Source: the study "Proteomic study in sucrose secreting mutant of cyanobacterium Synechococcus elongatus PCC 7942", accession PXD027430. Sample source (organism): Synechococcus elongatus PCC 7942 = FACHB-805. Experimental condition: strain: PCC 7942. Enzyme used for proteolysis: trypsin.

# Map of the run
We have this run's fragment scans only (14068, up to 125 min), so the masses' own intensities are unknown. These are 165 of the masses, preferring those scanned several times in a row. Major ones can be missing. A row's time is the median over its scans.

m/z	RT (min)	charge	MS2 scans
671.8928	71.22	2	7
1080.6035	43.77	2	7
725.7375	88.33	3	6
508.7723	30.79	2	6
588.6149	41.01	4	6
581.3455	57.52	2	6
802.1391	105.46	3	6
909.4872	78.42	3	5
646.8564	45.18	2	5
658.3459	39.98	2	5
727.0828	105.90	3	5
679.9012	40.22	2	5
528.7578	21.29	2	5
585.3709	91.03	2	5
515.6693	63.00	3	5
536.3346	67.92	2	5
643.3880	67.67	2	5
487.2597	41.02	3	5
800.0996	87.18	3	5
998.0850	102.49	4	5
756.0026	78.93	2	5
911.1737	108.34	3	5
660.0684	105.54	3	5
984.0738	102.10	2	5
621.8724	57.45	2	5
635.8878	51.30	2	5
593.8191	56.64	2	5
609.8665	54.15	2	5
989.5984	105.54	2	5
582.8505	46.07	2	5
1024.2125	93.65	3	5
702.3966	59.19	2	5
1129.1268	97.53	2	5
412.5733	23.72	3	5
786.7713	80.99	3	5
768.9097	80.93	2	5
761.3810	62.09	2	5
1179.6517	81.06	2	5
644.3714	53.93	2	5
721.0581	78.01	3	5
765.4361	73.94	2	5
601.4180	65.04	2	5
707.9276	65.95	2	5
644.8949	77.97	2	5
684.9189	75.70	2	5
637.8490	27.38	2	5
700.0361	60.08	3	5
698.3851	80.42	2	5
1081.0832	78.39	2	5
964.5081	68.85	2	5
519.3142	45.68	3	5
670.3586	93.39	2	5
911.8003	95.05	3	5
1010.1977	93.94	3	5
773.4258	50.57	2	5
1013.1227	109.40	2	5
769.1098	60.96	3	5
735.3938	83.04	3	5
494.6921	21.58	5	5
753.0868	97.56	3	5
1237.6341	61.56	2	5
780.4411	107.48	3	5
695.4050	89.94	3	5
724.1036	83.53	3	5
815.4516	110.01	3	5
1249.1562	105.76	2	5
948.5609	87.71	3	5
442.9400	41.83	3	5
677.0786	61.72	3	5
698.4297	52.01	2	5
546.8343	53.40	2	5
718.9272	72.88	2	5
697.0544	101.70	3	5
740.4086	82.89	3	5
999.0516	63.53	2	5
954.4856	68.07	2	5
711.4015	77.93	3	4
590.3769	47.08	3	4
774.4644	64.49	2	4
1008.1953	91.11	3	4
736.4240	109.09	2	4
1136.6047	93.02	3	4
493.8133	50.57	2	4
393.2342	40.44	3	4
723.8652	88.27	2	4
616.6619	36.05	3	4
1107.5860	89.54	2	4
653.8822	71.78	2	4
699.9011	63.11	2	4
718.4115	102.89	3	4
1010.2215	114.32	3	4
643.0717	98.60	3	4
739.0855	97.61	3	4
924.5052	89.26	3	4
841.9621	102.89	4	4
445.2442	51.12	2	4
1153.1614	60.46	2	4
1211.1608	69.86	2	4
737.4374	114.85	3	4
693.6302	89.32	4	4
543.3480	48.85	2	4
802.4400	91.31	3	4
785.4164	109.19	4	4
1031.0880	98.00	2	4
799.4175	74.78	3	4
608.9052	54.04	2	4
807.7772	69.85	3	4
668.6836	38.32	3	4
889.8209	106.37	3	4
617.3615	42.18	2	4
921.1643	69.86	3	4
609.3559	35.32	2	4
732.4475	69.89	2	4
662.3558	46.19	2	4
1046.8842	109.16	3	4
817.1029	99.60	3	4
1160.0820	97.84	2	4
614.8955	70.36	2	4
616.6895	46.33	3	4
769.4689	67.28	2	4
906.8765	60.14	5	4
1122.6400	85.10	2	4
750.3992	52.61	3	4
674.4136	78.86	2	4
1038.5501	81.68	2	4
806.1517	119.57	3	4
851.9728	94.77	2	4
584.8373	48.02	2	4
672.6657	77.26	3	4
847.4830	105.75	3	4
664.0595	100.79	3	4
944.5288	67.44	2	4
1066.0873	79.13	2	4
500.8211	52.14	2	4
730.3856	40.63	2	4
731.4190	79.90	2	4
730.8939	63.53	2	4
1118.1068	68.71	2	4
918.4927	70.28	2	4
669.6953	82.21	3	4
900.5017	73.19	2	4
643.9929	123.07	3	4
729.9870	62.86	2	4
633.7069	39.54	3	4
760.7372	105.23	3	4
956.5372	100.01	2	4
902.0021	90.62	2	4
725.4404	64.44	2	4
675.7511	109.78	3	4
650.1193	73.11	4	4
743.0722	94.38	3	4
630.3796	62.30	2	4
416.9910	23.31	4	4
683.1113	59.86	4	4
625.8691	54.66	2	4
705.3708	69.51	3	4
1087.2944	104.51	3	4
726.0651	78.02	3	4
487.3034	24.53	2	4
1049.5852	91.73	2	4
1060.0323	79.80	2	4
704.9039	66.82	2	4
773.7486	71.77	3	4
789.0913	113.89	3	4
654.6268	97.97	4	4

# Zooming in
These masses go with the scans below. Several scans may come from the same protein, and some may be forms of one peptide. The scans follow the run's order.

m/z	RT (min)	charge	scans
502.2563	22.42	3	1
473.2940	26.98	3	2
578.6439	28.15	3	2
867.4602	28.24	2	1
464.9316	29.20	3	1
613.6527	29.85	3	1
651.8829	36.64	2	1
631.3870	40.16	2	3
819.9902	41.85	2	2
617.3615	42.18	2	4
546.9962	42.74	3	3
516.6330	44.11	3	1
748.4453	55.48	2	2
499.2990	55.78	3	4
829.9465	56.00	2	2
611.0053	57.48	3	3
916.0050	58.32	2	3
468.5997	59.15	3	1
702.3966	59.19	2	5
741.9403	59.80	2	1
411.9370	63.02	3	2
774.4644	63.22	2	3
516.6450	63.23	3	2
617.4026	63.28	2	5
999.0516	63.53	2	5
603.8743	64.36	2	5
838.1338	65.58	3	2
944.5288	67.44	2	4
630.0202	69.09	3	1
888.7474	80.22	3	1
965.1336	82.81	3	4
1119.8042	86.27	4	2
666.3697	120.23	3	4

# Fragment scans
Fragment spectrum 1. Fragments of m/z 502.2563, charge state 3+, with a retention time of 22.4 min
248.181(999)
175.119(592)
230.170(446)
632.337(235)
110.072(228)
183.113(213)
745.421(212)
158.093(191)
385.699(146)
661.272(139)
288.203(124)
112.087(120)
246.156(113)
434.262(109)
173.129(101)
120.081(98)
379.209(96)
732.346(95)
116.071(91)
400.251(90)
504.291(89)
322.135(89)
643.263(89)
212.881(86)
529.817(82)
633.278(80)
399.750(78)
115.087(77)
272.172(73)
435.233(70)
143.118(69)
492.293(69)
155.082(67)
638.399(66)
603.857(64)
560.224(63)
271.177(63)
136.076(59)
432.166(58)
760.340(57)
Annotation:
175.119  y1
632.337  y5
745.421  y6
158.093  y1-17
661.272  b5
288.203  y2
112.087  imm(R-17)
732.346  a6
322.135  b5-18^2
643.263  b5-18
633.278  a5
560.224  b4
271.177  y2-17
432.166  b3
760.340  b6
Candidate: C[Carbamidomethyl]DRQTVLESQLR
Reliability: confident, 99%
Source protein: Phycobilisome rod-core linker polypeptide (Synpcc7942_2030, Q31LK9)

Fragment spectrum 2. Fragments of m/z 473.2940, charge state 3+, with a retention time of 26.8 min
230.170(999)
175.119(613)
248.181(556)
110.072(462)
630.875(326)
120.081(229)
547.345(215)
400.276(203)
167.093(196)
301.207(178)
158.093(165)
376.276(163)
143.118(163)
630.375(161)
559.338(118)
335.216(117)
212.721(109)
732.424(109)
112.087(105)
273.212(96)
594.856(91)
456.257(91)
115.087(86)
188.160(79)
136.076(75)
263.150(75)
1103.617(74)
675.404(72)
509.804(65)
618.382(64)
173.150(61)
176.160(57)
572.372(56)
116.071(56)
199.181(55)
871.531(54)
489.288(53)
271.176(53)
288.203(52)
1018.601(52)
Annotation:
230.170  cleaved tag
175.119  y1
120.081  imm(F)
547.345  b3
400.276  b2
301.207  b1
158.093  y1-17
559.338  y9^2
335.216  y4-17^2
732.424  b6
112.087  imm(R-17)
273.212  a1
675.404  b5
509.804  y8^2
618.382  b4
572.372  y3-17
871.531  y7
1018.601  y8
Candidate: [TMT6plex]-AVFAGGPGK[TMT6plex]R
Reliability: confident, 99%
Source protein: Phycobilisome rod-core linker polypeptide (Synpcc7942_2030, Q31LK9)

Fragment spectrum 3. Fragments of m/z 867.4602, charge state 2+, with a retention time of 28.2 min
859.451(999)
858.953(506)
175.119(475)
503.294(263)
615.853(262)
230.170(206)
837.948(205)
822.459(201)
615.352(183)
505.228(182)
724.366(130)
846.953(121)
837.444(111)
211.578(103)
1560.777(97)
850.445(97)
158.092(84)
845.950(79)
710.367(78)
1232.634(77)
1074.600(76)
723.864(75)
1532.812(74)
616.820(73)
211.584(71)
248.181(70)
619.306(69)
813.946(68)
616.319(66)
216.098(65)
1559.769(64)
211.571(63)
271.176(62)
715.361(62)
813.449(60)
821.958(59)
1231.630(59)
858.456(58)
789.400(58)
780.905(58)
Annotation:
859.451  precursor-17^2 iso1
858.953  precursor-17^2
175.119  y1
503.294  y4
615.853  y10^2 iso1
230.170  cleaved tag
615.352  y10^2
505.228  b2
724.366  b10^2 iso1
158.092  y1-17
1232.634  b8 iso1
723.864  b10^2
616.820  b8^2 iso1
616.319  b8^2
271.176  y2-17
1231.630  b8
858.456  precursor-18^2
Candidate: [TMT6plex]-C[Carbamidomethyl]DRQTVLESQLR
Reliability: probable, 90%
Source protein: Phycobilisome rod-core linker polypeptide (Synpcc7942_2030, Q31LK9)

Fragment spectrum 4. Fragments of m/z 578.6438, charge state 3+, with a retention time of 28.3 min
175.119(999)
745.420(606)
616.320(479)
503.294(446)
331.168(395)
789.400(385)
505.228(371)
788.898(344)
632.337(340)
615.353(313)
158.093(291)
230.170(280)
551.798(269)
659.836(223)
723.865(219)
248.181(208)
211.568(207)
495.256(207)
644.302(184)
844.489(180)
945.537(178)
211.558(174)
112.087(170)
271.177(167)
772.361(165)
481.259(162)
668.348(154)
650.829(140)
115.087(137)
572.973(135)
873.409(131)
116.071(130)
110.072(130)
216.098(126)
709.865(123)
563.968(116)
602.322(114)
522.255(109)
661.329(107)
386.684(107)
Same neutral mass as scan 3, at another charge and at about the same time. Shared peaks include that scan's b2, b8^2, b10^2, y1, y4 and y10^2.
Annotation:
175.119  y1
745.420  y6
616.320  b8^2
503.294  y4
331.168  b3^2
505.228  b2
632.337  y5
615.353  y10^2
158.093  y1-17
230.170  cleaved tag
551.798  b7^2
659.836  b9^2
723.865  b10^2
495.256  b6^2
644.302  b3-17
844.489  y7
945.537  y8
112.087  imm(R-17)
271.177  y2-17
772.361  b4-17
650.829  b9-18^2
572.973  precursor-17^3
873.409  b5-17
216.098  internal-SQ
661.329  b3
386.684  b4-17^2
Candidate: [TMT6plex]-C[Carbamidomethyl]DRQTVLESQLR
Reliability: confident, 99%
Source protein: Phycobilisome rod-core linker polypeptide (Synpcc7942_2030, Q31LK9)

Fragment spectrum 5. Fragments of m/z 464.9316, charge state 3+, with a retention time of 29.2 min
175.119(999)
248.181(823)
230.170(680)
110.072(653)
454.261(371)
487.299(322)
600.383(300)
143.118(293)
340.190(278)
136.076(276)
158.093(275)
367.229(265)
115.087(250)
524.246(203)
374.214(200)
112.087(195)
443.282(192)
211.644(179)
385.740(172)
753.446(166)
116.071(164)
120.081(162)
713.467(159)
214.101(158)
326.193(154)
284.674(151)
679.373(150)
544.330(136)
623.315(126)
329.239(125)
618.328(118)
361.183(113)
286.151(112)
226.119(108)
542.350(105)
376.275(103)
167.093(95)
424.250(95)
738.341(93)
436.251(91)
Annotation:
175.119  y1
230.170  cleaved tag
136.076  imm(Y)
158.093  y1-17
524.246  y4
112.087  imm(R-17)
385.740  b5^2
753.446  b5-17
623.315  y5
329.239  b1
361.183  y3
286.151  y2-18
738.341  y6
Candidate: [TMT6plex]-VLGRDVYGER
Reliability: confident, 99%
Source protein: Phycobilisome rod-core linker polypeptide (Synpcc7942_2030, Q31LK9)
Probably co-isolated: [TMT6plex]-HSPQLLLAQR/3 at m/z 464.62, with y3 374.214, b2 454.261, y4 487.299, y5 600.383, b4 679.373, y6 713.467

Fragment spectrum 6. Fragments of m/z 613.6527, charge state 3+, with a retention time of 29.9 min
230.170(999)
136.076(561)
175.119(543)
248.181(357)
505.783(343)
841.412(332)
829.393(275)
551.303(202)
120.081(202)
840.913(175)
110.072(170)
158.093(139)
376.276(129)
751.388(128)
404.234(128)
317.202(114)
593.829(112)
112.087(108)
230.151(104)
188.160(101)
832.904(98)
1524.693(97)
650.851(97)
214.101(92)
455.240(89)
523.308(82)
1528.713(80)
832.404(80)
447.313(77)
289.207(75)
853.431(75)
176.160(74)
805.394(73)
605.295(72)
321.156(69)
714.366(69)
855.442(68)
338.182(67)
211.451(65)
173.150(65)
Annotation:
230.170  cleaved tag
136.076  imm(Y)
175.119  y1
505.783  y6^2
829.393  b5
551.303  b3
120.081  imm(F)
158.093  y1-17
751.388  b9^2
404.234  b2
317.202  b1
593.829  b6^2
112.087  imm(R-17)
650.851  b7^2
523.308  a3
289.207  a1
321.156  y2-17
714.366  b4
338.182  y2
Candidate: [TMT6plex]-SSFYDK[TMT6plex]NSNYR
Reliability: confident, 99%
Source protein: Phycobilisome rod-core linker polypeptide (Synpcc7942_2030, Q31LK9)

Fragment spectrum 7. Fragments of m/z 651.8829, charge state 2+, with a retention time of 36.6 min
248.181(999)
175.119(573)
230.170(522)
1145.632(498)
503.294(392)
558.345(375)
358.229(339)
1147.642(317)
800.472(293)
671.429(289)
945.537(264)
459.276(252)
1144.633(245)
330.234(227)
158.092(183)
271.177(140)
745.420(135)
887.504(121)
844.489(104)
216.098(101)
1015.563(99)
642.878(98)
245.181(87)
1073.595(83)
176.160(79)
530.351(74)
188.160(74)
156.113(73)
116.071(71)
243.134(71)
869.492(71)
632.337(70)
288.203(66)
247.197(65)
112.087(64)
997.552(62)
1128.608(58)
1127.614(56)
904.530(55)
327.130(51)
Against scan 1, this peptide measures about 202.00 Da lighter. Recurring here: scan 1's y1, y2, y5 and y6. Shifted by that mass: that scan's b4 to 358.229 (b1 here), b5 to 459.276 (b2 here), b6 to 558.345 (b3 here).
Annotation:
175.119  y1
230.170  cleaved tag
503.294  y4
558.345  b3
358.229  b1
800.472  b5
671.429  b4
945.537  y8
459.276  b2
330.234  a1
158.092  y1-17
271.177  y2-17
745.420  y6
887.504  b6
844.489  y7
216.098  internal-SQ
1015.563  b7
642.878  precursor-18^2
530.351  a3
243.134  internal-LE
869.492  b6-18
632.337  y5
288.203  y2
112.087  imm(R-17)
997.552  b7-18
Candidate: [TMT6plex]-QTVLESQLR
Reliability: confident, 99%
Source protein: Phycobilisome rod-core linker polypeptide (Synpcc7942_2030, Q31LK9)

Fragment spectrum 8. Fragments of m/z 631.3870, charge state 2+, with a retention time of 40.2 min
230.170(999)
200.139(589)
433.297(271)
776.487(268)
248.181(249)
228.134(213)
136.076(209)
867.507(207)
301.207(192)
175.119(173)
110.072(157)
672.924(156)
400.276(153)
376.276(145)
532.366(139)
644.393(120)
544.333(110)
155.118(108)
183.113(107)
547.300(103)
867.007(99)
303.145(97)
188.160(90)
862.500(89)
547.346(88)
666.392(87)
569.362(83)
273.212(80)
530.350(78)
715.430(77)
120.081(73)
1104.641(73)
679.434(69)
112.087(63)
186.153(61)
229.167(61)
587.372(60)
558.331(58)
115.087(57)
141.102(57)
Relative to scan 2, the neutral mass is about 156.10 Da lighter. The peaks in common include scan 2's b1, b2 and b3. Moved by the same mass: scan 2's y7 to 715.430 (y6 here), y8 to 862.500 (y7 here).
Annotation:
230.170  cleaved tag
433.297  y2
301.207  b1
400.276  b2
376.276  y1
644.393  y5
862.500  y7
547.346  b3
569.362  y4-18
273.212  a1
530.350  y3
715.430  y6
120.081  imm(F)
587.372  y4
Candidate: [TMT6plex]-AVFAGGPGK[TMT6plex]
Reliability: confident, 99%
Source protein: Phycobilisome rod-core linker polypeptide (Synpcc7942_2030, Q31LK9)

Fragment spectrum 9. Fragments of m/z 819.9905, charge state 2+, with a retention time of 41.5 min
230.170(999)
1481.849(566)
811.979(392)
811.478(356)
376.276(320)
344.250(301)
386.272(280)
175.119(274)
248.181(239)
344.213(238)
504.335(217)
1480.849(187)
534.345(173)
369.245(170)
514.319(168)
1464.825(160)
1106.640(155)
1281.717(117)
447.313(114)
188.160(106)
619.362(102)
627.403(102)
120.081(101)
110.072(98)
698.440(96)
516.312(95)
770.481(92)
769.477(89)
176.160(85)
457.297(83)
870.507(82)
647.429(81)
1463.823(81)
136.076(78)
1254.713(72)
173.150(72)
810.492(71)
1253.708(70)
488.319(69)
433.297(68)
Annotation:
230.170  cleaved tag
811.979  precursor-17^2 iso1
811.478  precursor-17^2
376.276  y1
386.272  b1
534.345  y3
1106.640  y8
447.313  y2
120.081  imm(F)
516.312  b2-17
647.429  y4
136.076  imm(Y)
1254.713  y9 iso1
810.492  y5
1253.708  y9
Candidate: [TMT6plex]-RFPAQYLSAK[TMT6plex]
Reliability: confident, 99%
Source protein: Phycobilisome rod-core linker polypeptide (Synpcc7942_2030, Q31LK9)

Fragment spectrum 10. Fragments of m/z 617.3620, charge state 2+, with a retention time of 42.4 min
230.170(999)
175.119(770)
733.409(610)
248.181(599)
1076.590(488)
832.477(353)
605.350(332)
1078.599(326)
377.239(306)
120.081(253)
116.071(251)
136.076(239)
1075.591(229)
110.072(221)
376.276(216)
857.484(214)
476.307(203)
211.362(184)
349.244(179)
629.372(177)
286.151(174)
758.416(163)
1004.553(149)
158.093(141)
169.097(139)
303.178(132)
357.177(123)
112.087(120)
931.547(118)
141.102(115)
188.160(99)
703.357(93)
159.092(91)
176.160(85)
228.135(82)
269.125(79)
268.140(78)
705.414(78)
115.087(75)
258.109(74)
Annotation:
230.170  cleaved tag
175.119  y1
733.409  b4
832.477  b5
605.350  b3
377.239  b1
120.081  imm(F)
857.484  y7
476.307  b2
349.244  a1
629.372  y5
286.151  y2-17
758.416  y6
158.093  y1-17
303.178  y2
357.177  internal-VEQ
112.087  imm(R-17)
931.547  b6
228.135  internal-QV
705.414  a4
258.109  internal-EQ
Candidate: [TMT6plex]-FVEQVVQR
Reliability: confident, 99%
Source protein: Phycobilisome rod-core linker polypeptide (Synpcc7942_2030, Q31LK9)

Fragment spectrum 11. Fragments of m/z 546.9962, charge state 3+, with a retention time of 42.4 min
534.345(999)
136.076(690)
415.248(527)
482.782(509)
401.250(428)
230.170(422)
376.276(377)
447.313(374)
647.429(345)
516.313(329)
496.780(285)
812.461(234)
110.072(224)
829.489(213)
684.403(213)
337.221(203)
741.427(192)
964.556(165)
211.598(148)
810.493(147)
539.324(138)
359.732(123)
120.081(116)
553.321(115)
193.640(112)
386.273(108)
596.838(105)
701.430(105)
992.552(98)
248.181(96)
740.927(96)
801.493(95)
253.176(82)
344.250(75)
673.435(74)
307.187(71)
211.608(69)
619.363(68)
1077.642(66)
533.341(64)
The same neutral mass as scan 9, at another charge. Recurring here: that scan's b1, y1, y2, y3, y4 and y5.
Annotation:
534.345  y3
136.076  imm(Y)
415.248  b5^2
230.170  cleaved tag
376.276  y1
447.313  y2
647.429  y4
516.313  b2-17
496.780  b6^2
812.461  b5-17
829.489  b5
684.403  b4-17
964.556  a6
810.493  y5
120.081  imm(F)
553.321  b7^2
193.640  b1^2
386.273  b1
596.838  b8^2
701.430  b4
992.552  b6
801.493  a5
673.435  a4
307.187  b3-17^2
533.341  b2
Candidate: [TMT6plex]-RFPAQYLSAK[TMT6plex]
Reliability: confident, 99%
Source protein: Phycobilisome rod-core linker polypeptide (Synpcc7942_2030, Q31LK9)

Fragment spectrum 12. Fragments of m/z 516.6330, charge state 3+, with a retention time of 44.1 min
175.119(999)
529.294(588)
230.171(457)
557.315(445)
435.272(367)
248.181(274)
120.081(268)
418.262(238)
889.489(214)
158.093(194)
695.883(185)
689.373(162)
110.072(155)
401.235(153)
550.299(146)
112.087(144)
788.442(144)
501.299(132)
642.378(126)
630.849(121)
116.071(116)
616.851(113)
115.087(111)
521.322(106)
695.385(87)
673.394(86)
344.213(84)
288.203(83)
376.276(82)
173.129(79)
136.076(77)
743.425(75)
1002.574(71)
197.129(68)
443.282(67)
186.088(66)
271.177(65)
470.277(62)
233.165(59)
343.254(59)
Annotation:
175.119  y1
529.294  b3
230.171  cleaved tag
557.315  b8^2
435.272  y3
120.081  imm(F)
889.489  y7-17
158.093  y1-17
689.373  y5-17
401.235  b2
550.299  y4
112.087  imm(R-17)
788.442  y6-17
501.299  a3
642.378  b4
630.849  b9^2
344.213  b1
288.203  y2
743.425  b5
1002.574  y8-17
186.088  internal-GQ
271.177  y2-17
Candidate: [TMT6plex]-NGQITVRDFIR
Reliability: confident, 99%
Source protein: Phycobilisome rod-core linker polypeptide (Synpcc7942_2030, Q31LK9)

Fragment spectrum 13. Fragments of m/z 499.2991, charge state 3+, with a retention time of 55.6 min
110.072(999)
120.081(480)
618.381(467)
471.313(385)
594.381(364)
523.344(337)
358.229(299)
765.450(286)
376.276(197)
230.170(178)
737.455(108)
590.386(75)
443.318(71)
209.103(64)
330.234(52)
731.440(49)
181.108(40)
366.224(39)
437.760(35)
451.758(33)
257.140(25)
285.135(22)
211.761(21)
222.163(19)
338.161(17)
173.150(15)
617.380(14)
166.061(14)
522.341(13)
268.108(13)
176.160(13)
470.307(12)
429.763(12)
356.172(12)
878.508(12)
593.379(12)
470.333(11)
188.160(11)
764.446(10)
Annotation:
110.072  imm(H)
120.081  imm(F)
618.381  b3
471.313  b2
594.381  y3
523.344  y2
358.229  b1
765.450  b4
376.276  y1
230.170  cleaved tag
737.455  a4
590.386  a3
443.318  a2
209.103  internal-HA
330.234  a1
731.440  y4
181.108  internal-HA-28
366.224  y4^2
451.758  b5^2
257.140  internal-FH-28
285.135  internal-FH
356.172  internal-FHA
878.508  y5
Candidate: [TMT6plex]-QIFFHAFK[TMT6plex]
Reliability: confident, 99%
Source protein: Phycobilisome rod-core linker polypeptide (Synpcc7942_2030, Q31LK9)

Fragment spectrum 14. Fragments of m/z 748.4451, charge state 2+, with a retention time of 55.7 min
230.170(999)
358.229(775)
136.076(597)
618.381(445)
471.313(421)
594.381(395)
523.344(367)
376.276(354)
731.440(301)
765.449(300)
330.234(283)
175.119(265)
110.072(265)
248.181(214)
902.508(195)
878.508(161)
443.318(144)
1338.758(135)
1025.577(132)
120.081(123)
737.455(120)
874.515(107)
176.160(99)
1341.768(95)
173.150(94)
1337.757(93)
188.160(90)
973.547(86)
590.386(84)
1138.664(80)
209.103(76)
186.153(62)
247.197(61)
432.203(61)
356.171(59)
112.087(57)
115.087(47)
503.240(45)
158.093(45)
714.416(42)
Same neutral mass as scan 13, at another charge and at about the same time. The peaks in common include scan 13's b2, b3, b4, y1, y2, y3, y4 and y5.
Annotation:
230.170  cleaved tag
358.229  b1
618.381  b3
471.313  b2
594.381  y3
523.344  y2
376.276  y1
731.440  y4
765.449  b4
330.234  a1
110.072  imm(H)
902.508  b5
878.508  y5
443.318  a2
1025.577  y6
120.081  imm(F)
737.455  a4
874.515  a5
973.547  b6
590.386  a3
1138.664  y7
209.103  internal-HA
432.203  internal-FFH
356.171  internal-FHA
503.240  internal-FFHA
714.416  y4-17
Candidate: [TMT6plex]-QIFFHAFK[TMT6plex]
Reliability: confident, 99%
Source protein: Phycobilisome rod-core linker polypeptide (Synpcc7942_2030, Q31LK9)

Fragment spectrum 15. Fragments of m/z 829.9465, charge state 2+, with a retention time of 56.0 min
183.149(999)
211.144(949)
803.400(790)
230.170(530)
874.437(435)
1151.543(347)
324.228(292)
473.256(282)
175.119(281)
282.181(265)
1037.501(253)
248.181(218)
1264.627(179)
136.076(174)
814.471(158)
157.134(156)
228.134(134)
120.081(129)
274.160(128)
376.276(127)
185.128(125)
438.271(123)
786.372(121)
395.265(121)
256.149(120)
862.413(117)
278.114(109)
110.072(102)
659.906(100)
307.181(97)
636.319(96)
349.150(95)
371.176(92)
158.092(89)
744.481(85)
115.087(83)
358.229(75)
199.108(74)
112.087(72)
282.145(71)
Annotation:
803.400  y7
874.437  y8
1151.543  y10
324.228  internal-LPL
175.119  y1
282.181  b3
1037.501  y9
1264.627  y11
136.076  imm(Y)
157.134  a2
185.128  b2
438.271  internal-PLLN
786.372  y7-17
395.265  b4
349.150  internal-NYA
158.092  y1-17
112.087  imm(R-17)
Candidate: ALPLLNYAPTTQNSR
Reliability: confident, 99%
Source protein: Phycobilisome rod-core linker polypeptide (Synpcc7942_2030, Q31LK9)

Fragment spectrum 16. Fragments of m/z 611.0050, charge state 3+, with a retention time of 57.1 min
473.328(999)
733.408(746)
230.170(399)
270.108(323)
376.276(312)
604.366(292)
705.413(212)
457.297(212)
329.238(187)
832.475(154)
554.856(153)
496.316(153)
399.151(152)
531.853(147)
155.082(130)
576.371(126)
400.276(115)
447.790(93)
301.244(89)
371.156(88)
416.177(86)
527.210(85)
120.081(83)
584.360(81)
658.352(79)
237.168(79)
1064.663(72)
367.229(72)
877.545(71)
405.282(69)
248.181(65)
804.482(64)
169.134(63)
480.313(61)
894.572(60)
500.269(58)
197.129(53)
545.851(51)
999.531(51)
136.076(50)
Annotation:
473.328  y2
733.408  b5
230.170  cleaved tag
270.108  internal-PGD
376.276  y1
604.366  b4
705.413  a5
457.297  b3
329.238  b1
832.475  b6
399.151  internal-PGDE
155.082  internal-PG
576.371  a4
400.276  b2
301.244  a1
527.210  internal-PGDEQ
120.081  imm(F)
584.360  y3-17
237.168  y2^2
804.482  a6
169.134  internal-VP-28
500.269  y7^2
197.129  internal-VP
999.531  y7
Candidate: [TMT6plex]-VAGFEVPGDEQPK[TMT6plex]
Reliability: confident, 99%
Source protein: Phycobilisome rod-core linker polypeptide (Synpcc7942_2030, Q31LK9)

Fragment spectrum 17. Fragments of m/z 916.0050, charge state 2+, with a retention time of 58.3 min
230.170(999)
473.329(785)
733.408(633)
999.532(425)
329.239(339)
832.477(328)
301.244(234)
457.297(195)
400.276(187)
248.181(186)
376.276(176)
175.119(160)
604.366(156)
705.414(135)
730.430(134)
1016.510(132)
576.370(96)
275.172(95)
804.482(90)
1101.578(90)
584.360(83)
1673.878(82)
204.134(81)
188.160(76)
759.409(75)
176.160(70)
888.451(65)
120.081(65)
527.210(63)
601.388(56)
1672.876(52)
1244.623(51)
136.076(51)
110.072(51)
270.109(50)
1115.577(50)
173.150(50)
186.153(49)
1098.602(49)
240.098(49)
The same neutral mass as scan 16, in a different charge state. The peaks in common include scan 16's b2, b3, b4, b5, b6, y1, y2 and y7.
Annotation:
230.170  cleaved tag
473.329  y2
733.408  b5
999.532  y7
329.239  b1
832.477  b6
301.244  a1
457.297  b3
400.276  b2
376.276  y1
604.366  b4
705.414  a5
730.430  y4
576.370  a4
804.482  a6
1101.578  b9
584.360  y3-17
120.081  imm(F)
527.210  internal-PGDEQ
601.388  y3
270.109  internal-PGD
1098.602  y8
Candidate: [TMT6plex]-VAGFEVPGDEQPK[TMT6plex]
Reliability: confident, 99%
Source protein: Phycobilisome rod-core linker polypeptide (Synpcc7942_2030, Q31LK9)

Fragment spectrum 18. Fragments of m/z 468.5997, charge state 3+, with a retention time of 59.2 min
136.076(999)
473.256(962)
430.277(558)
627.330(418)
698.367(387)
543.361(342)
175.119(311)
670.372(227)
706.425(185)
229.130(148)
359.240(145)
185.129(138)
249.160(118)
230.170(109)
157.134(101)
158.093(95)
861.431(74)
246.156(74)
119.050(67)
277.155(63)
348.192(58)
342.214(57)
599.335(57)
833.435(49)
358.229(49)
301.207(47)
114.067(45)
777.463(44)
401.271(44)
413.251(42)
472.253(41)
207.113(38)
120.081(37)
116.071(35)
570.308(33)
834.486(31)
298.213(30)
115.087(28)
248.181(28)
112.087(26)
Annotation:
136.076  imm(Y)
473.256  b3
430.277  y4
627.330  b5
698.367  b6
543.361  y5
175.119  y1
670.372  a6
706.425  y6
229.130  y2-17
359.240  y3
185.129  internal-LA
249.160  internal-YL-28
230.170  cleaved tag
157.134  internal-LA-28
158.093  y1-17
861.431  b7
246.156  y2
277.155  internal-YL
348.192  internal-AYL
342.214  y3-17
599.335  a5
833.435  a7
358.229  b2
301.207  b1
777.463  y7
413.251  y4-17
570.308  b4
834.486  y8
298.213  internal-LAL
112.087  imm(R-17)
Candidate: [TMT6plex]-AGDPGAYLALAR
Reliability: confident, 99%
Source protein: Phycobilisome rod-core linker polypeptide (Synpcc7942_2030, Q31LK9)

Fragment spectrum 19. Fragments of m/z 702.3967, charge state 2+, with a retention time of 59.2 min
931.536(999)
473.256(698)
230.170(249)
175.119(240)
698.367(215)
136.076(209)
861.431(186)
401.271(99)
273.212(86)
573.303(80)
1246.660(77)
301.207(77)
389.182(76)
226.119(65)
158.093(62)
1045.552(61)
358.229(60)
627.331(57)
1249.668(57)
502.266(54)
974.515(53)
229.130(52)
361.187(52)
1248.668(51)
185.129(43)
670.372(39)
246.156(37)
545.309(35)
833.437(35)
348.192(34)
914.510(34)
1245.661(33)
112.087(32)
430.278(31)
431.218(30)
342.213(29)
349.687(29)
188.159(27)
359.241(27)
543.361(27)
Same neutral mass as scan 18, in a different charge state and at about the same time. Shared peaks include that scan's b5, b6, b7, y1, y2, y3, y4 and y5.
Annotation:
931.536  y9
473.256  b3
230.170  cleaved tag
175.119  y1
698.367  b6
136.076  imm(Y)
861.431  b7
273.212  a1
573.303  internal-PGAYLA
301.207  b1
389.182  internal-PGAY
226.119  internal-PGA
158.093  y1-17
1045.552  b9
358.229  b2
627.331  b5
502.266  internal-PGAYL
974.515  b8
229.130  y2-17
185.129  internal-LA
670.372  a6
246.156  y2
833.437  a7
348.192  internal-AYL
914.510  y9-17
112.087  imm(R-17)
430.278  y4
342.213  y3-17
359.241  y3
543.361  y5
Candidate: [TMT6plex]-AGDPGAYLALAR
Reliability: confident, 99%
Source protein: Phycobilisome rod-core linker polypeptide (Synpcc7942_2030, Q31LK9)

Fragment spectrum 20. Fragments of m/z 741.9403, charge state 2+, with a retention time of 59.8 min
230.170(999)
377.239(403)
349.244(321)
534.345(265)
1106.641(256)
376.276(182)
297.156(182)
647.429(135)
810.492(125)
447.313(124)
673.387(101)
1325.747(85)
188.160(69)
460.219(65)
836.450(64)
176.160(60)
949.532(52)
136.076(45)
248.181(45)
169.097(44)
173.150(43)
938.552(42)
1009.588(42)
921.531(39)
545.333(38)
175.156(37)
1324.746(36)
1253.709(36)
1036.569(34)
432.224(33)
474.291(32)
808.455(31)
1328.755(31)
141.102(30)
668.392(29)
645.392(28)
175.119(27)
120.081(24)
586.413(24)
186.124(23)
Relative to scan 9, the neutral mass is about 156.10 Da lighter. Recurring here: scan 9's y1, y2, y3, y4, y5 and y8.
Annotation:
230.170  cleaved tag
377.239  b1
349.244  a1
534.345  y3
1106.641  y8
376.276  y1
297.156  internal-PAQ
647.429  y4
810.492  y5
447.313  y2
673.387  b4
460.219  internal-PAQY
836.450  b5
949.532  b6
136.076  imm(Y)
169.097  internal-PA
938.552  y6
1009.588  y7
921.531  y6-17
545.333  b3
1036.569  b7
474.291  b2
808.455  a5
141.102  internal-PA-28
645.392  a4
120.081  imm(F)
Candidate: [TMT6plex]-FPAQYLSAK[TMT6plex]
Reliability: confident, 99%
Source protein: Phycobilisome rod-core linker polypeptide (Synpcc7942_2030, Q31LK9)

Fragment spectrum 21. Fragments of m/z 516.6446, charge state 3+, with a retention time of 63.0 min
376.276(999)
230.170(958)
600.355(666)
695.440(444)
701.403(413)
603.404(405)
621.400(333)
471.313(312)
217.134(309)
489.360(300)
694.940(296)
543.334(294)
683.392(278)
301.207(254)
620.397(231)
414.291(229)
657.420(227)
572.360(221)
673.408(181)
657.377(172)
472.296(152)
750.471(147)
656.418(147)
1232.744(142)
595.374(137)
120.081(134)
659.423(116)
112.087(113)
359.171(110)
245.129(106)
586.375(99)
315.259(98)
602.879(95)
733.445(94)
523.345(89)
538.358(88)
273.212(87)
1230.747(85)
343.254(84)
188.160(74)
Annotation:
376.276  y1
230.170  cleaved tag
600.355  b4
701.403  b5
603.404  y3
471.313  b3
217.134  internal-PF-28
489.360  y2
683.392  b5-18
301.207  b1
414.291  b2
572.360  a4
673.408  a5
750.471  y4
120.081  imm(F)
359.171  internal-PFN
245.129  internal-PF
586.375  y3-17
733.445  y4-17
273.212  a1
Candidate: [TMT6plex]-ALGETPFNIK[TMT6plex]
Reliability: confident, 99%
Source protein: Phycobilisome rod-core linker polypeptide (Synpcc7942_2030, Q31LK9)

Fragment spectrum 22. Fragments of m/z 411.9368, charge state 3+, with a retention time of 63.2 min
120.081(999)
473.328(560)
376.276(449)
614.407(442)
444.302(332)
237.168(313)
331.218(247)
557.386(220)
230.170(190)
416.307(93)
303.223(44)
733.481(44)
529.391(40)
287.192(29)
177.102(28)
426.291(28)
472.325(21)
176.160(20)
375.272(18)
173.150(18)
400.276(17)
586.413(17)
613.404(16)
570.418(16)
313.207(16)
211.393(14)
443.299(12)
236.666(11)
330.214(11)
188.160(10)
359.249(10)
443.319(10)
Annotation:
120.081  imm(F)
473.328  y2
376.276  y1
614.407  b4
444.302  b2
237.168  y2^2
331.218  b1
557.386  b3
230.170  cleaved tag
416.307  a2
303.223  a1
529.391  a3
426.291  b2-18
586.413  a4
359.249  y1-17
Candidate: [TMT6plex]-TILGFPK[TMT6plex]
Reliability: confident, 99%
Source protein: Phycobilisome rod-core linker polypeptide (Synpcc7942_2030, Q31LK9)

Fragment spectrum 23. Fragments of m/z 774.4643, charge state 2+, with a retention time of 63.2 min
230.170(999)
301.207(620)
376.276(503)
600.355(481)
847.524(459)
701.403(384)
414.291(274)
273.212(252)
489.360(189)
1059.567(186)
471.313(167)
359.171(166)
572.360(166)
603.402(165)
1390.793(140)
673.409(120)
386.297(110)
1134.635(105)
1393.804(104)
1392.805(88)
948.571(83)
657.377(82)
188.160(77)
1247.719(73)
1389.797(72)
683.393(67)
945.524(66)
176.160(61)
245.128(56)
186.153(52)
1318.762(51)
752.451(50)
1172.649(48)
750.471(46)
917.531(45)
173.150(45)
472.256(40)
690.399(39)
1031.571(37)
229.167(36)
The same neutral mass as scan 21, at another charge and at about the same time. Shared peaks include that scan's b2, b3, b4, b5, y1, y2, y3 and y4.
Annotation:
230.170  cleaved tag
301.207  b1
376.276  y1
600.355  b4
847.524  y5
701.403  b5
414.291  b2
273.212  a1
489.360  y2
1059.567  b8
471.313  b3
359.171  internal-PFN
572.360  a4
603.402  y3
673.409  a5
386.297  a2
1134.635  y8
948.571  y6
1247.719  y9
683.393  b5-18
945.524  b7
245.128  internal-PF
1172.649  b9
750.471  y4
917.531  a7
472.256  internal-PFNI
1031.571  a8
Candidate: [TMT6plex]-ALGETPFNIK[TMT6plex]
Reliability: confident, 99%
Source protein: Phycobilisome rod-core linker polypeptide (Synpcc7942_2030, Q31LK9)

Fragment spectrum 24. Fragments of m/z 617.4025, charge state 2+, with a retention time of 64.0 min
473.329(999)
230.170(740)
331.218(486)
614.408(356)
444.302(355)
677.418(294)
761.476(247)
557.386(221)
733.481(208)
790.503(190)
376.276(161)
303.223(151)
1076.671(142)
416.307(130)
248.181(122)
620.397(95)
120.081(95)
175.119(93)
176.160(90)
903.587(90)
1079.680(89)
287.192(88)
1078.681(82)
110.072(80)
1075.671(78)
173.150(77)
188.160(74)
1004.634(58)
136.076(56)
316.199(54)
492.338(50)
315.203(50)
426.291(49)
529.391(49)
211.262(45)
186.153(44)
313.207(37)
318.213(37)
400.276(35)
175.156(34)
The same neutral mass as scan 22, in a different charge state. Shared peaks include that scan's b1, b2, b3, b4, y1 and y2.
Annotation:
473.329  y2
230.170  cleaved tag
331.218  b1
614.408  b4
444.302  b2
677.418  y4
761.476  b5
557.386  b3
733.481  a5
790.503  y5
376.276  y1
303.223  a1
416.307  a2
620.397  y3
120.081  imm(F)
903.587  y6
426.291  b2-18
529.391  a3
Candidate: [TMT6plex]-TILGFPK[TMT6plex]
Reliability: confident, 99%
Source protein: Phycobilisome rod-core linker polypeptide (Synpcc7942_2030, Q31LK9)

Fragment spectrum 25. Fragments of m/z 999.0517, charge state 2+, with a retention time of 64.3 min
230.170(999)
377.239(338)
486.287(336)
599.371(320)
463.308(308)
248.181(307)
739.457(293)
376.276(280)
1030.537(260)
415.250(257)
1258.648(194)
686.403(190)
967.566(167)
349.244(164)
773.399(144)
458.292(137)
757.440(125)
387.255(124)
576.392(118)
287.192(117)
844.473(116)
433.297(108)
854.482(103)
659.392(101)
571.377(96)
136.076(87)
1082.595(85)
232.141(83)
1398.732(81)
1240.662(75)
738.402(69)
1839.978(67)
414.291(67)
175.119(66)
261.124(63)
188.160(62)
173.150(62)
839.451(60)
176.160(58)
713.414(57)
Annotation:
230.170  cleaved tag
486.287  b3
599.371  b4
463.308  y2
739.457  y4
376.276  y1
1030.537  b9
415.250  b2
1258.648  b11
686.403  b5
967.566  y6
458.292  a3
757.440  b6
387.255  a2
576.392  y3
287.192  b1
844.473  b7
854.482  y5
571.377  a4
136.076  imm(Y)
1082.595  y7
1398.732  y11
1240.662  y9
Candidate: [TMT6plex]-GQALSASADIDYLSK[TMT6plex]
Reliability: confident, 99%
Source protein: Phycobilisome rod-core linker polypeptide (Synpcc7942_2030, Q31LK9)

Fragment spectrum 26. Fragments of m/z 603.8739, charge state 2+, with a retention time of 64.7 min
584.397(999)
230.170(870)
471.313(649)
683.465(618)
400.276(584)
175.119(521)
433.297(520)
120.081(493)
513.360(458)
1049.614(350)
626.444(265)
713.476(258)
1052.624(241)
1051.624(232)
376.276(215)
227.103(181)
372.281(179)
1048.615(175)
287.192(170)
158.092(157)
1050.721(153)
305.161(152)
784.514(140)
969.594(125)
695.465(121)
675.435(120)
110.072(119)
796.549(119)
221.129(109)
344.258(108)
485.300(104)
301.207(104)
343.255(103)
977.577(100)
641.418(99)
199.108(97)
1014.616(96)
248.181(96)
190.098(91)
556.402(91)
Annotation:
230.170  cleaved tag
400.276  b2
175.119  y1
120.081  imm(F)
513.360  b3
626.444  b4
713.476  b5
372.281  a2
287.192  b1
158.092  y1-17
305.161  y2-17
784.514  b6
695.465  b5-18
1014.616  b8-18
Candidate: [TMT6plex]-GLLLSATFR
Reliability: confident, 99%
Source protein: Phycobilisome rod-core linker polypeptide (Synpcc7942_2030, Q31LK9)

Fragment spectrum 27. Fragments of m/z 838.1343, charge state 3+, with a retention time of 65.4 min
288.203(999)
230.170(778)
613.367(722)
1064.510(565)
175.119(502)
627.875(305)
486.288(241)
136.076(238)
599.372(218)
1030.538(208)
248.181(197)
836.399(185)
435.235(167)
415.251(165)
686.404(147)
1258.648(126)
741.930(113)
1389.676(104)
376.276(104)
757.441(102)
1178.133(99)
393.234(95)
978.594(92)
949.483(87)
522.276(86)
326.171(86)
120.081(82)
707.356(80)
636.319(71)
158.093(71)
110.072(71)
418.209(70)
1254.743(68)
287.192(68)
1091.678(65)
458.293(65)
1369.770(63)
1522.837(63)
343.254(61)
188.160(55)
Compared with scan 25, the neutral mass is about 515.29 Da heavier. Shared peaks include that scan's b1, b2, b3, b4, b5, b6, b9 and b11. Moved by the same mass: scan 25's y2 to 978.594 (y6 here), y3 to 1091.678 (y7 here), y4 to 1254.743 (y8 here), y5 to 1369.770 (y9 here).
Annotation:
230.170  cleaved tag
175.119  y1
627.875  y8^2
486.288  b3
136.076  imm(Y)
599.372  b4
1030.538  b9
435.235  y3
415.251  b2
686.404  b5
1258.648  b11
741.930  y10^2
757.441  b6
978.594  y6
158.093  y1-17
418.209  y3-17
1254.743  y8
287.192  b1
1091.678  y7
458.293  a3
1369.770  y9
Candidate: [TMT6plex]-GQALSASADIDYLSK[TMT6plex]VPYR
Reliability: confident, 99%
Source protein: Phycobilisome rod-core linker polypeptide (Synpcc7942_2030, Q31LK9)
Probably co-isolated: [TMT6plex]-YENAEIDPLDIR/2 at m/z 838.94, with y2 288.203, b2 522.276, y5 613.367, b3 636.319, b4 707.356, b5 836.399, b6 949.483, b7 1064.510, b10 1389.676

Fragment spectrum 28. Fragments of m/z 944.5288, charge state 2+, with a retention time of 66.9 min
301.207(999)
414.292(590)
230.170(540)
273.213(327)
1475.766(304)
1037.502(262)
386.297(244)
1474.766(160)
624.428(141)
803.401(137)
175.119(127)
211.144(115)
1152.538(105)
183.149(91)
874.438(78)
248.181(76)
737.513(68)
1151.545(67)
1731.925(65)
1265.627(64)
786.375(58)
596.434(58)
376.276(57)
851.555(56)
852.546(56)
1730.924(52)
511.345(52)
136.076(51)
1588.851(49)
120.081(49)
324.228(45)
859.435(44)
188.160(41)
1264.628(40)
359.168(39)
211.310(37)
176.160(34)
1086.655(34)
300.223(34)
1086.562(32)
Relative to scan 15, the neutral mass is about 229.16 Da heavier. The peaks in common include scan 15's y1, y7, y8, y9, y10 and y11. Moved by the same mass: scan 15's b2 to 414.292, b3 to 511.345, b4 to 624.428.
Annotation:
301.207  b1
414.292  b2
230.170  cleaved tag
273.213  a1
1037.502  y9
386.297  a2
1474.766  y13
624.428  b4
803.401  y7
175.119  y1
211.144  internal-LP
183.149  internal-LP-28
874.438  y8
737.513  b5
1151.545  y10
786.375  y7-17
596.434  a4
851.555  b6
511.345  b3
136.076  imm(Y)
324.228  internal-LPL
1264.628  y11
359.168  y3-17
Candidate: [TMT6plex]-ALPLLNYAPTTQNSR
Reliability: confident, 99%
Source protein: Phycobilisome rod-core linker polypeptide (Synpcc7942_2030, Q31LK9)

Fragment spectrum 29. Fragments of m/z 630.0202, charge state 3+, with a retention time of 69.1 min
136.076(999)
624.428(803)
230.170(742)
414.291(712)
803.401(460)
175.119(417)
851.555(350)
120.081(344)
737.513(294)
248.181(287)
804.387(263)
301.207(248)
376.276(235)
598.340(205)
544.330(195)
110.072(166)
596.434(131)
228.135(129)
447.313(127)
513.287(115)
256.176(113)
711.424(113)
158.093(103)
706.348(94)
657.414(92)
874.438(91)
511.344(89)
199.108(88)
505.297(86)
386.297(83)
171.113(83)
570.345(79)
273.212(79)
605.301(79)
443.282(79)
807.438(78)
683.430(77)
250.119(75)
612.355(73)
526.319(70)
The same neutral mass as scan 28, at another charge, but 2 min later. Recurring here: that scan's b2, b3, b4, b5, b6, y1, y7 and y8.
Annotation:
136.076  imm(Y)
624.428  b4
230.170  cleaved tag
414.291  b2
803.401  y7
175.119  y1
851.555  b6
737.513  b5
301.207  b1
596.434  a4
228.135  internal-LN
158.093  y1-17
706.348  y6
874.438  y8
511.344  b3
199.108  internal-PT
386.297  a2
171.113  internal-PT-28
273.212  a1
605.301  y5
Candidate: [TMT6plex]-ALPLLNYAPTTQNSR
Reliability: confident, 99%
Source protein: Phycobilisome rod-core linker polypeptide (Synpcc7942_2030, Q31LK9)

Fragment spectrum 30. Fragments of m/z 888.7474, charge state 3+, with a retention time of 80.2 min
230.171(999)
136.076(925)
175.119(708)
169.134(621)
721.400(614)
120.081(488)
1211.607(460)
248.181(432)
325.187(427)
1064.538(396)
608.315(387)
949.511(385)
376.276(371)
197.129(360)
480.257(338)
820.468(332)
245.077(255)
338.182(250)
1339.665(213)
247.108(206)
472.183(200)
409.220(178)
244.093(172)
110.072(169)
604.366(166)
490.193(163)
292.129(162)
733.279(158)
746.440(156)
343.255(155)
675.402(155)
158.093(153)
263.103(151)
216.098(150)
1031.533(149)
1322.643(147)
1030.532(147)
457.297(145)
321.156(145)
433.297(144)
Annotation:
136.076  imm(Y)
175.119  y1
169.134  internal-PV-28
721.400  y6
120.081  imm(F)
1211.607  y10
325.187  internal-PVQ
1064.538  y9
608.315  y5
949.511  y8
197.129  internal-PV
480.257  y4
820.468  y7
245.077  internal-ED
338.182  y2
1339.665  y11
409.220  y3
244.093  internal-DQ
490.193  b4-17
292.129  b2
733.279  b6-18
158.093  y1-17
263.103  internal-FD
216.098  internal-NT
1322.643  y11-17
321.156  y2-17
Candidate: QYNTEDQYSPVQFDEVIQAAYR
Reliability: confident, 99%
Source protein: Phycobilisome rod-core linker polypeptide (Synpcc7942_2030, Q31LK9)

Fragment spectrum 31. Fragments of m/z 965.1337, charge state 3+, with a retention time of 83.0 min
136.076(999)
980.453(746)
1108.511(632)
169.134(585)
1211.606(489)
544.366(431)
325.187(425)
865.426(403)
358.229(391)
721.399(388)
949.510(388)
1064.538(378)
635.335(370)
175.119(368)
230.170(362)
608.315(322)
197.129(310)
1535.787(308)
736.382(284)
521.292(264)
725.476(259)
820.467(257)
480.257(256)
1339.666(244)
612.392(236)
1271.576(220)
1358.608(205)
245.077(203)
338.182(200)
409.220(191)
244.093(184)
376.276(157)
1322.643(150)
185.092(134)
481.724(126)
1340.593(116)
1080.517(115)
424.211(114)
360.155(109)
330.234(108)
Relative to scan 30, the neutral mass is about 229.16 Da heavier. Recurring here: scan 30's y4, y5, y6, y7, y8, y9, y10 and y11. Moved by the same mass: scan 30's b2 to 521.292.
Annotation:
136.076  imm(Y)
980.453  b6
1108.511  b7
169.134  internal-PV-28
1211.606  y10
325.187  internal-PVQ
865.426  b5
358.229  b1
721.399  y6
949.510  y8
1064.538  y9
635.335  b3
175.119  y1
230.170  cleaved tag
608.315  y5
197.129  internal-PV
1535.787  y13
736.382  b4
521.292  b2
820.467  y7
480.257  y4
1339.666  y11
1271.576  b8
1358.608  b9
245.077  internal-ED
338.182  y2
409.220  y3
244.093  internal-DQ
1322.643  y11-17
185.092  internal-SP
1340.593  b9-18
1080.517  a7
330.234  a1
Candidate: [TMT6plex]-QYNTEDQYSPVQFDEVIQAAYR
Reliability: confident, 99%
Source protein: Phycobilisome rod-core linker polypeptide (Synpcc7942_2030, Q31LK9)

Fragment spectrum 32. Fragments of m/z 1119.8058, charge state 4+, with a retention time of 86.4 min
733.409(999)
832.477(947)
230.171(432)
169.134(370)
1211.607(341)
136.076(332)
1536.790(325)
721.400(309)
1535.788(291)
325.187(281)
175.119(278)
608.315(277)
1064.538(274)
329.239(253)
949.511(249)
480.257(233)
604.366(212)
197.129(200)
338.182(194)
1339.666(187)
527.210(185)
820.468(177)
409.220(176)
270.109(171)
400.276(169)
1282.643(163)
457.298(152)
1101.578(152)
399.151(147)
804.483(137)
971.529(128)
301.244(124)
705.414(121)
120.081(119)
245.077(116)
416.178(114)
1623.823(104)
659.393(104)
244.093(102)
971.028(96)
Relative to scan 31, the neutral mass is about 1582.81 Da heavier. Shared peaks include that scan's y5, y6, y7, y8, y9, y10, y11 and y13.
Annotation:
733.409  b5
832.477  b6
230.171  cleaved tag
169.134  internal-VP-28
1211.607  y10
136.076  imm(Y)
1536.790  y13 iso1
721.400  y6
1535.788  y13
325.187  internal-PVQ
175.119  y1
608.315  y5
1064.538  y9
329.239  b1
949.511  y8
480.257  y4
604.366  b4
197.129  internal-VP
338.182  y2
1339.666  y11
527.210  internal-PGDEQ
820.468  y7
409.220  y3
270.109  internal-PGD
400.276  b2
457.298  b3
1101.578  b9
399.151  internal-PGDE
804.483  a6
971.529  b14^2 iso1
301.244  a1
705.414  a5
120.081  imm(F)
245.077  internal-DE
244.093  internal-DQ
971.028  b14^2
Candidate: [TMT6plex]-VAGFEVPGDEQPK[TMT6plex]QYNTEDQYSPVQFDEVIQAAYR
Reliability: confident, 99%
Source protein: Phycobilisome rod-core linker polypeptide (Synpcc7942_2030, Q31LK9)

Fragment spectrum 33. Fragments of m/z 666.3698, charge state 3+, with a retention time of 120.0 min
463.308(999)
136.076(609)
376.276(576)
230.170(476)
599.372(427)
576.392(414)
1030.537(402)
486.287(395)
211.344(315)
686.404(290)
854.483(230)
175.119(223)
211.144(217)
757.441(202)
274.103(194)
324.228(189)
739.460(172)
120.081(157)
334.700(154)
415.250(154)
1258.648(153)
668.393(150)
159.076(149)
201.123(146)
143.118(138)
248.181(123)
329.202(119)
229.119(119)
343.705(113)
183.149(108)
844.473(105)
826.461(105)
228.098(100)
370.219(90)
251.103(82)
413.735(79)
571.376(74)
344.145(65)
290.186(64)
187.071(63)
Same neutral mass as scan 25, at another charge, but 56 min later. The peaks in common include that scan's b7, b9, b11, y1, y2, y3, y4 and y5.
Annotation:
463.308  y2
136.076  imm(Y)
376.276  y1
230.170  cleaved tag
599.372  b4
576.392  y3
1030.537  b9
486.287  b3
686.404  b5
854.483  y5
757.441  b6
274.103  internal-SAD
739.460  y4
415.250  b2
1258.648  b11
668.393  b5-18
159.076  internal-SA
201.123  internal-LS
229.119  internal-DI
844.473  b7
826.461  b7-18
571.376  a4
344.145  internal-DID
187.071  internal-AD
Candidate: [TMT6plex]-GQALSASADIDYLSK[TMT6plex]
Reliability: confident, 99%
Source protein: Phycobilisome rod-core linker polypeptide (Synpcc7942_2030, Q31LK9)

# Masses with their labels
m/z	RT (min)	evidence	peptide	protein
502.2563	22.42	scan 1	C[Carbamidomethyl]DRQTVLESQLR	Phycobilisome rod-core linker polypeptide (Q31LK9)
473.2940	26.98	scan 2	[TMT6plex]-AVFAGGPGK[TMT6plex]R	Phycobilisome rod-core linker polypeptide (Q31LK9)
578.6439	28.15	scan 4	[TMT6plex]-C[Carbamidomethyl]DRQTVLESQLR	Phycobilisome rod-core linker polypeptide (Q31LK9)
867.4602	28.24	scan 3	[TMT6plex]-C[Carbamidomethyl]DRQTVLESQLR	Phycobilisome rod-core linker polypeptide (Q31LK9)
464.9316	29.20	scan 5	[TMT6plex]-VLGRDVYGER	Phycobilisome rod-core linker polypeptide (Q31LK9)
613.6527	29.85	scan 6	[TMT6plex]-SSFYDK[TMT6plex]NSNYR	Phycobilisome rod-core linker polypeptide (Q31LK9)
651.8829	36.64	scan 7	[TMT6plex]-QTVLESQLR	Phycobilisome rod-core linker polypeptide (Q31LK9)
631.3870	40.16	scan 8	[TMT6plex]-AVFAGGPGK[TMT6plex]	Phycobilisome rod-core linker polypeptide (Q31LK9)
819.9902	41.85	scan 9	[TMT6plex]-RFPAQYLSAK[TMT6plex]	Phycobilisome rod-core linker polypeptide (Q31LK9)
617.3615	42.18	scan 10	[TMT6plex]-FVEQVVQR	Phycobilisome rod-core linker polypeptide (Q31LK9)
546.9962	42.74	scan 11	[TMT6plex]-RFPAQYLSAK[TMT6plex]	Phycobilisome rod-core linker polypeptide (Q31LK9)
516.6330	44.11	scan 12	[TMT6plex]-NGQITVRDFIR	Phycobilisome rod-core linker polypeptide (Q31LK9)
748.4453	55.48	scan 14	[TMT6plex]-QIFFHAFK[TMT6plex]	Phycobilisome rod-core linker polypeptide (Q31LK9)
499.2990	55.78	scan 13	[TMT6plex]-QIFFHAFK[TMT6plex]	Phycobilisome rod-core linker polypeptide (Q31LK9)
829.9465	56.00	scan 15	ALPLLNYAPTTQNSR	Phycobilisome rod-core linker polypeptide (Q31LK9)
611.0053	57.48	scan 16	[TMT6plex]-VAGFEVPGDEQPK[TMT6plex]	Phycobilisome rod-core linker polypeptide (Q31LK9)
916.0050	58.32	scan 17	[TMT6plex]-VAGFEVPGDEQPK[TMT6plex]	Phycobilisome rod-core linker polypeptide (Q31LK9)
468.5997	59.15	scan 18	[TMT6plex]-AGDPGAYLALAR	Phycobilisome rod-core linker polypeptide (Q31LK9)
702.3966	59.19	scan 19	[TMT6plex]-AGDPGAYLALAR	Phycobilisome rod-core linker polypeptide (Q31LK9)
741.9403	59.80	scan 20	[TMT6plex]-FPAQYLSAK[TMT6plex]	Phycobilisome rod-core linker polypeptide (Q31LK9)
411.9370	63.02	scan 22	[TMT6plex]-TILGFPK[TMT6plex]	Phycobilisome rod-core linker polypeptide (Q31LK9)
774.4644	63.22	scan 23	[TMT6plex]-ALGETPFNIK[TMT6plex]	Phycobilisome rod-core linker polypeptide (Q31LK9)
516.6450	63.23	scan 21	[TMT6plex]-ALGETPFNIK[TMT6plex]	Phycobilisome rod-core linker polypeptide (Q31LK9)
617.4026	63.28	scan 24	[TMT6plex]-TILGFPK[TMT6plex]	Phycobilisome rod-core linker polypeptide (Q31LK9)
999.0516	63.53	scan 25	[TMT6plex]-GQALSASADIDYLSK[TMT6plex]	Phycobilisome rod-core linker polypeptide (Q31LK9)
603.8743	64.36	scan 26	[TMT6plex]-GLLLSATFR	Phycobilisome rod-core linker polypeptide (Q31LK9)
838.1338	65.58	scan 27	[TMT6plex]-GQALSASADIDYLSK[TMT6plex]VPYR	Phycobilisome rod-core linker polypeptide (Q31LK9)
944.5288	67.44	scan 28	[TMT6plex]-ALPLLNYAPTTQNSR	Phycobilisome rod-core linker polypeptide (Q31LK9)
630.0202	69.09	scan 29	[TMT6plex]-ALPLLNYAPTTQNSR	Phycobilisome rod-core linker polypeptide (Q31LK9)
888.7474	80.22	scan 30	QYNTEDQYSPVQFDEVIQAAYR	Phycobilisome rod-core linker polypeptide (Q31LK9)
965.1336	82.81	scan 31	[TMT6plex]-QYNTEDQYSPVQFDEVIQAAYR	Phycobilisome rod-core linker polypeptide (Q31LK9)
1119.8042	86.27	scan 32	[TMT6plex]-VAGFEVPGDEQPK[TMT6plex]QYNTEDQYSPVQFDEVIQAAYR	Phycobilisome rod-core linker polypeptide (Q31LK9)
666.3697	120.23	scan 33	[TMT6plex]-GQALSASADIDYLSK[TMT6plex]	Phycobilisome rod-core linker polypeptide (Q31LK9)

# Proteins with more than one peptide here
- Scans 1, 2, 3, 4, 5, 6, 7, 8, 9, 10, 11, 12, 13, 14, 15, 16, 17, 18, 19, 20, 21, 22, 23, 24, 25, 26, 27, 28, 29, 30, 31, 32 and 33: 21 peptides of Phycobilisome rod-core linker polypeptide (Synpcc7942_2030, Q31LK9). These scans cover residues 2-120, 168-177, 187-224 and 230-248 of its 250 residues.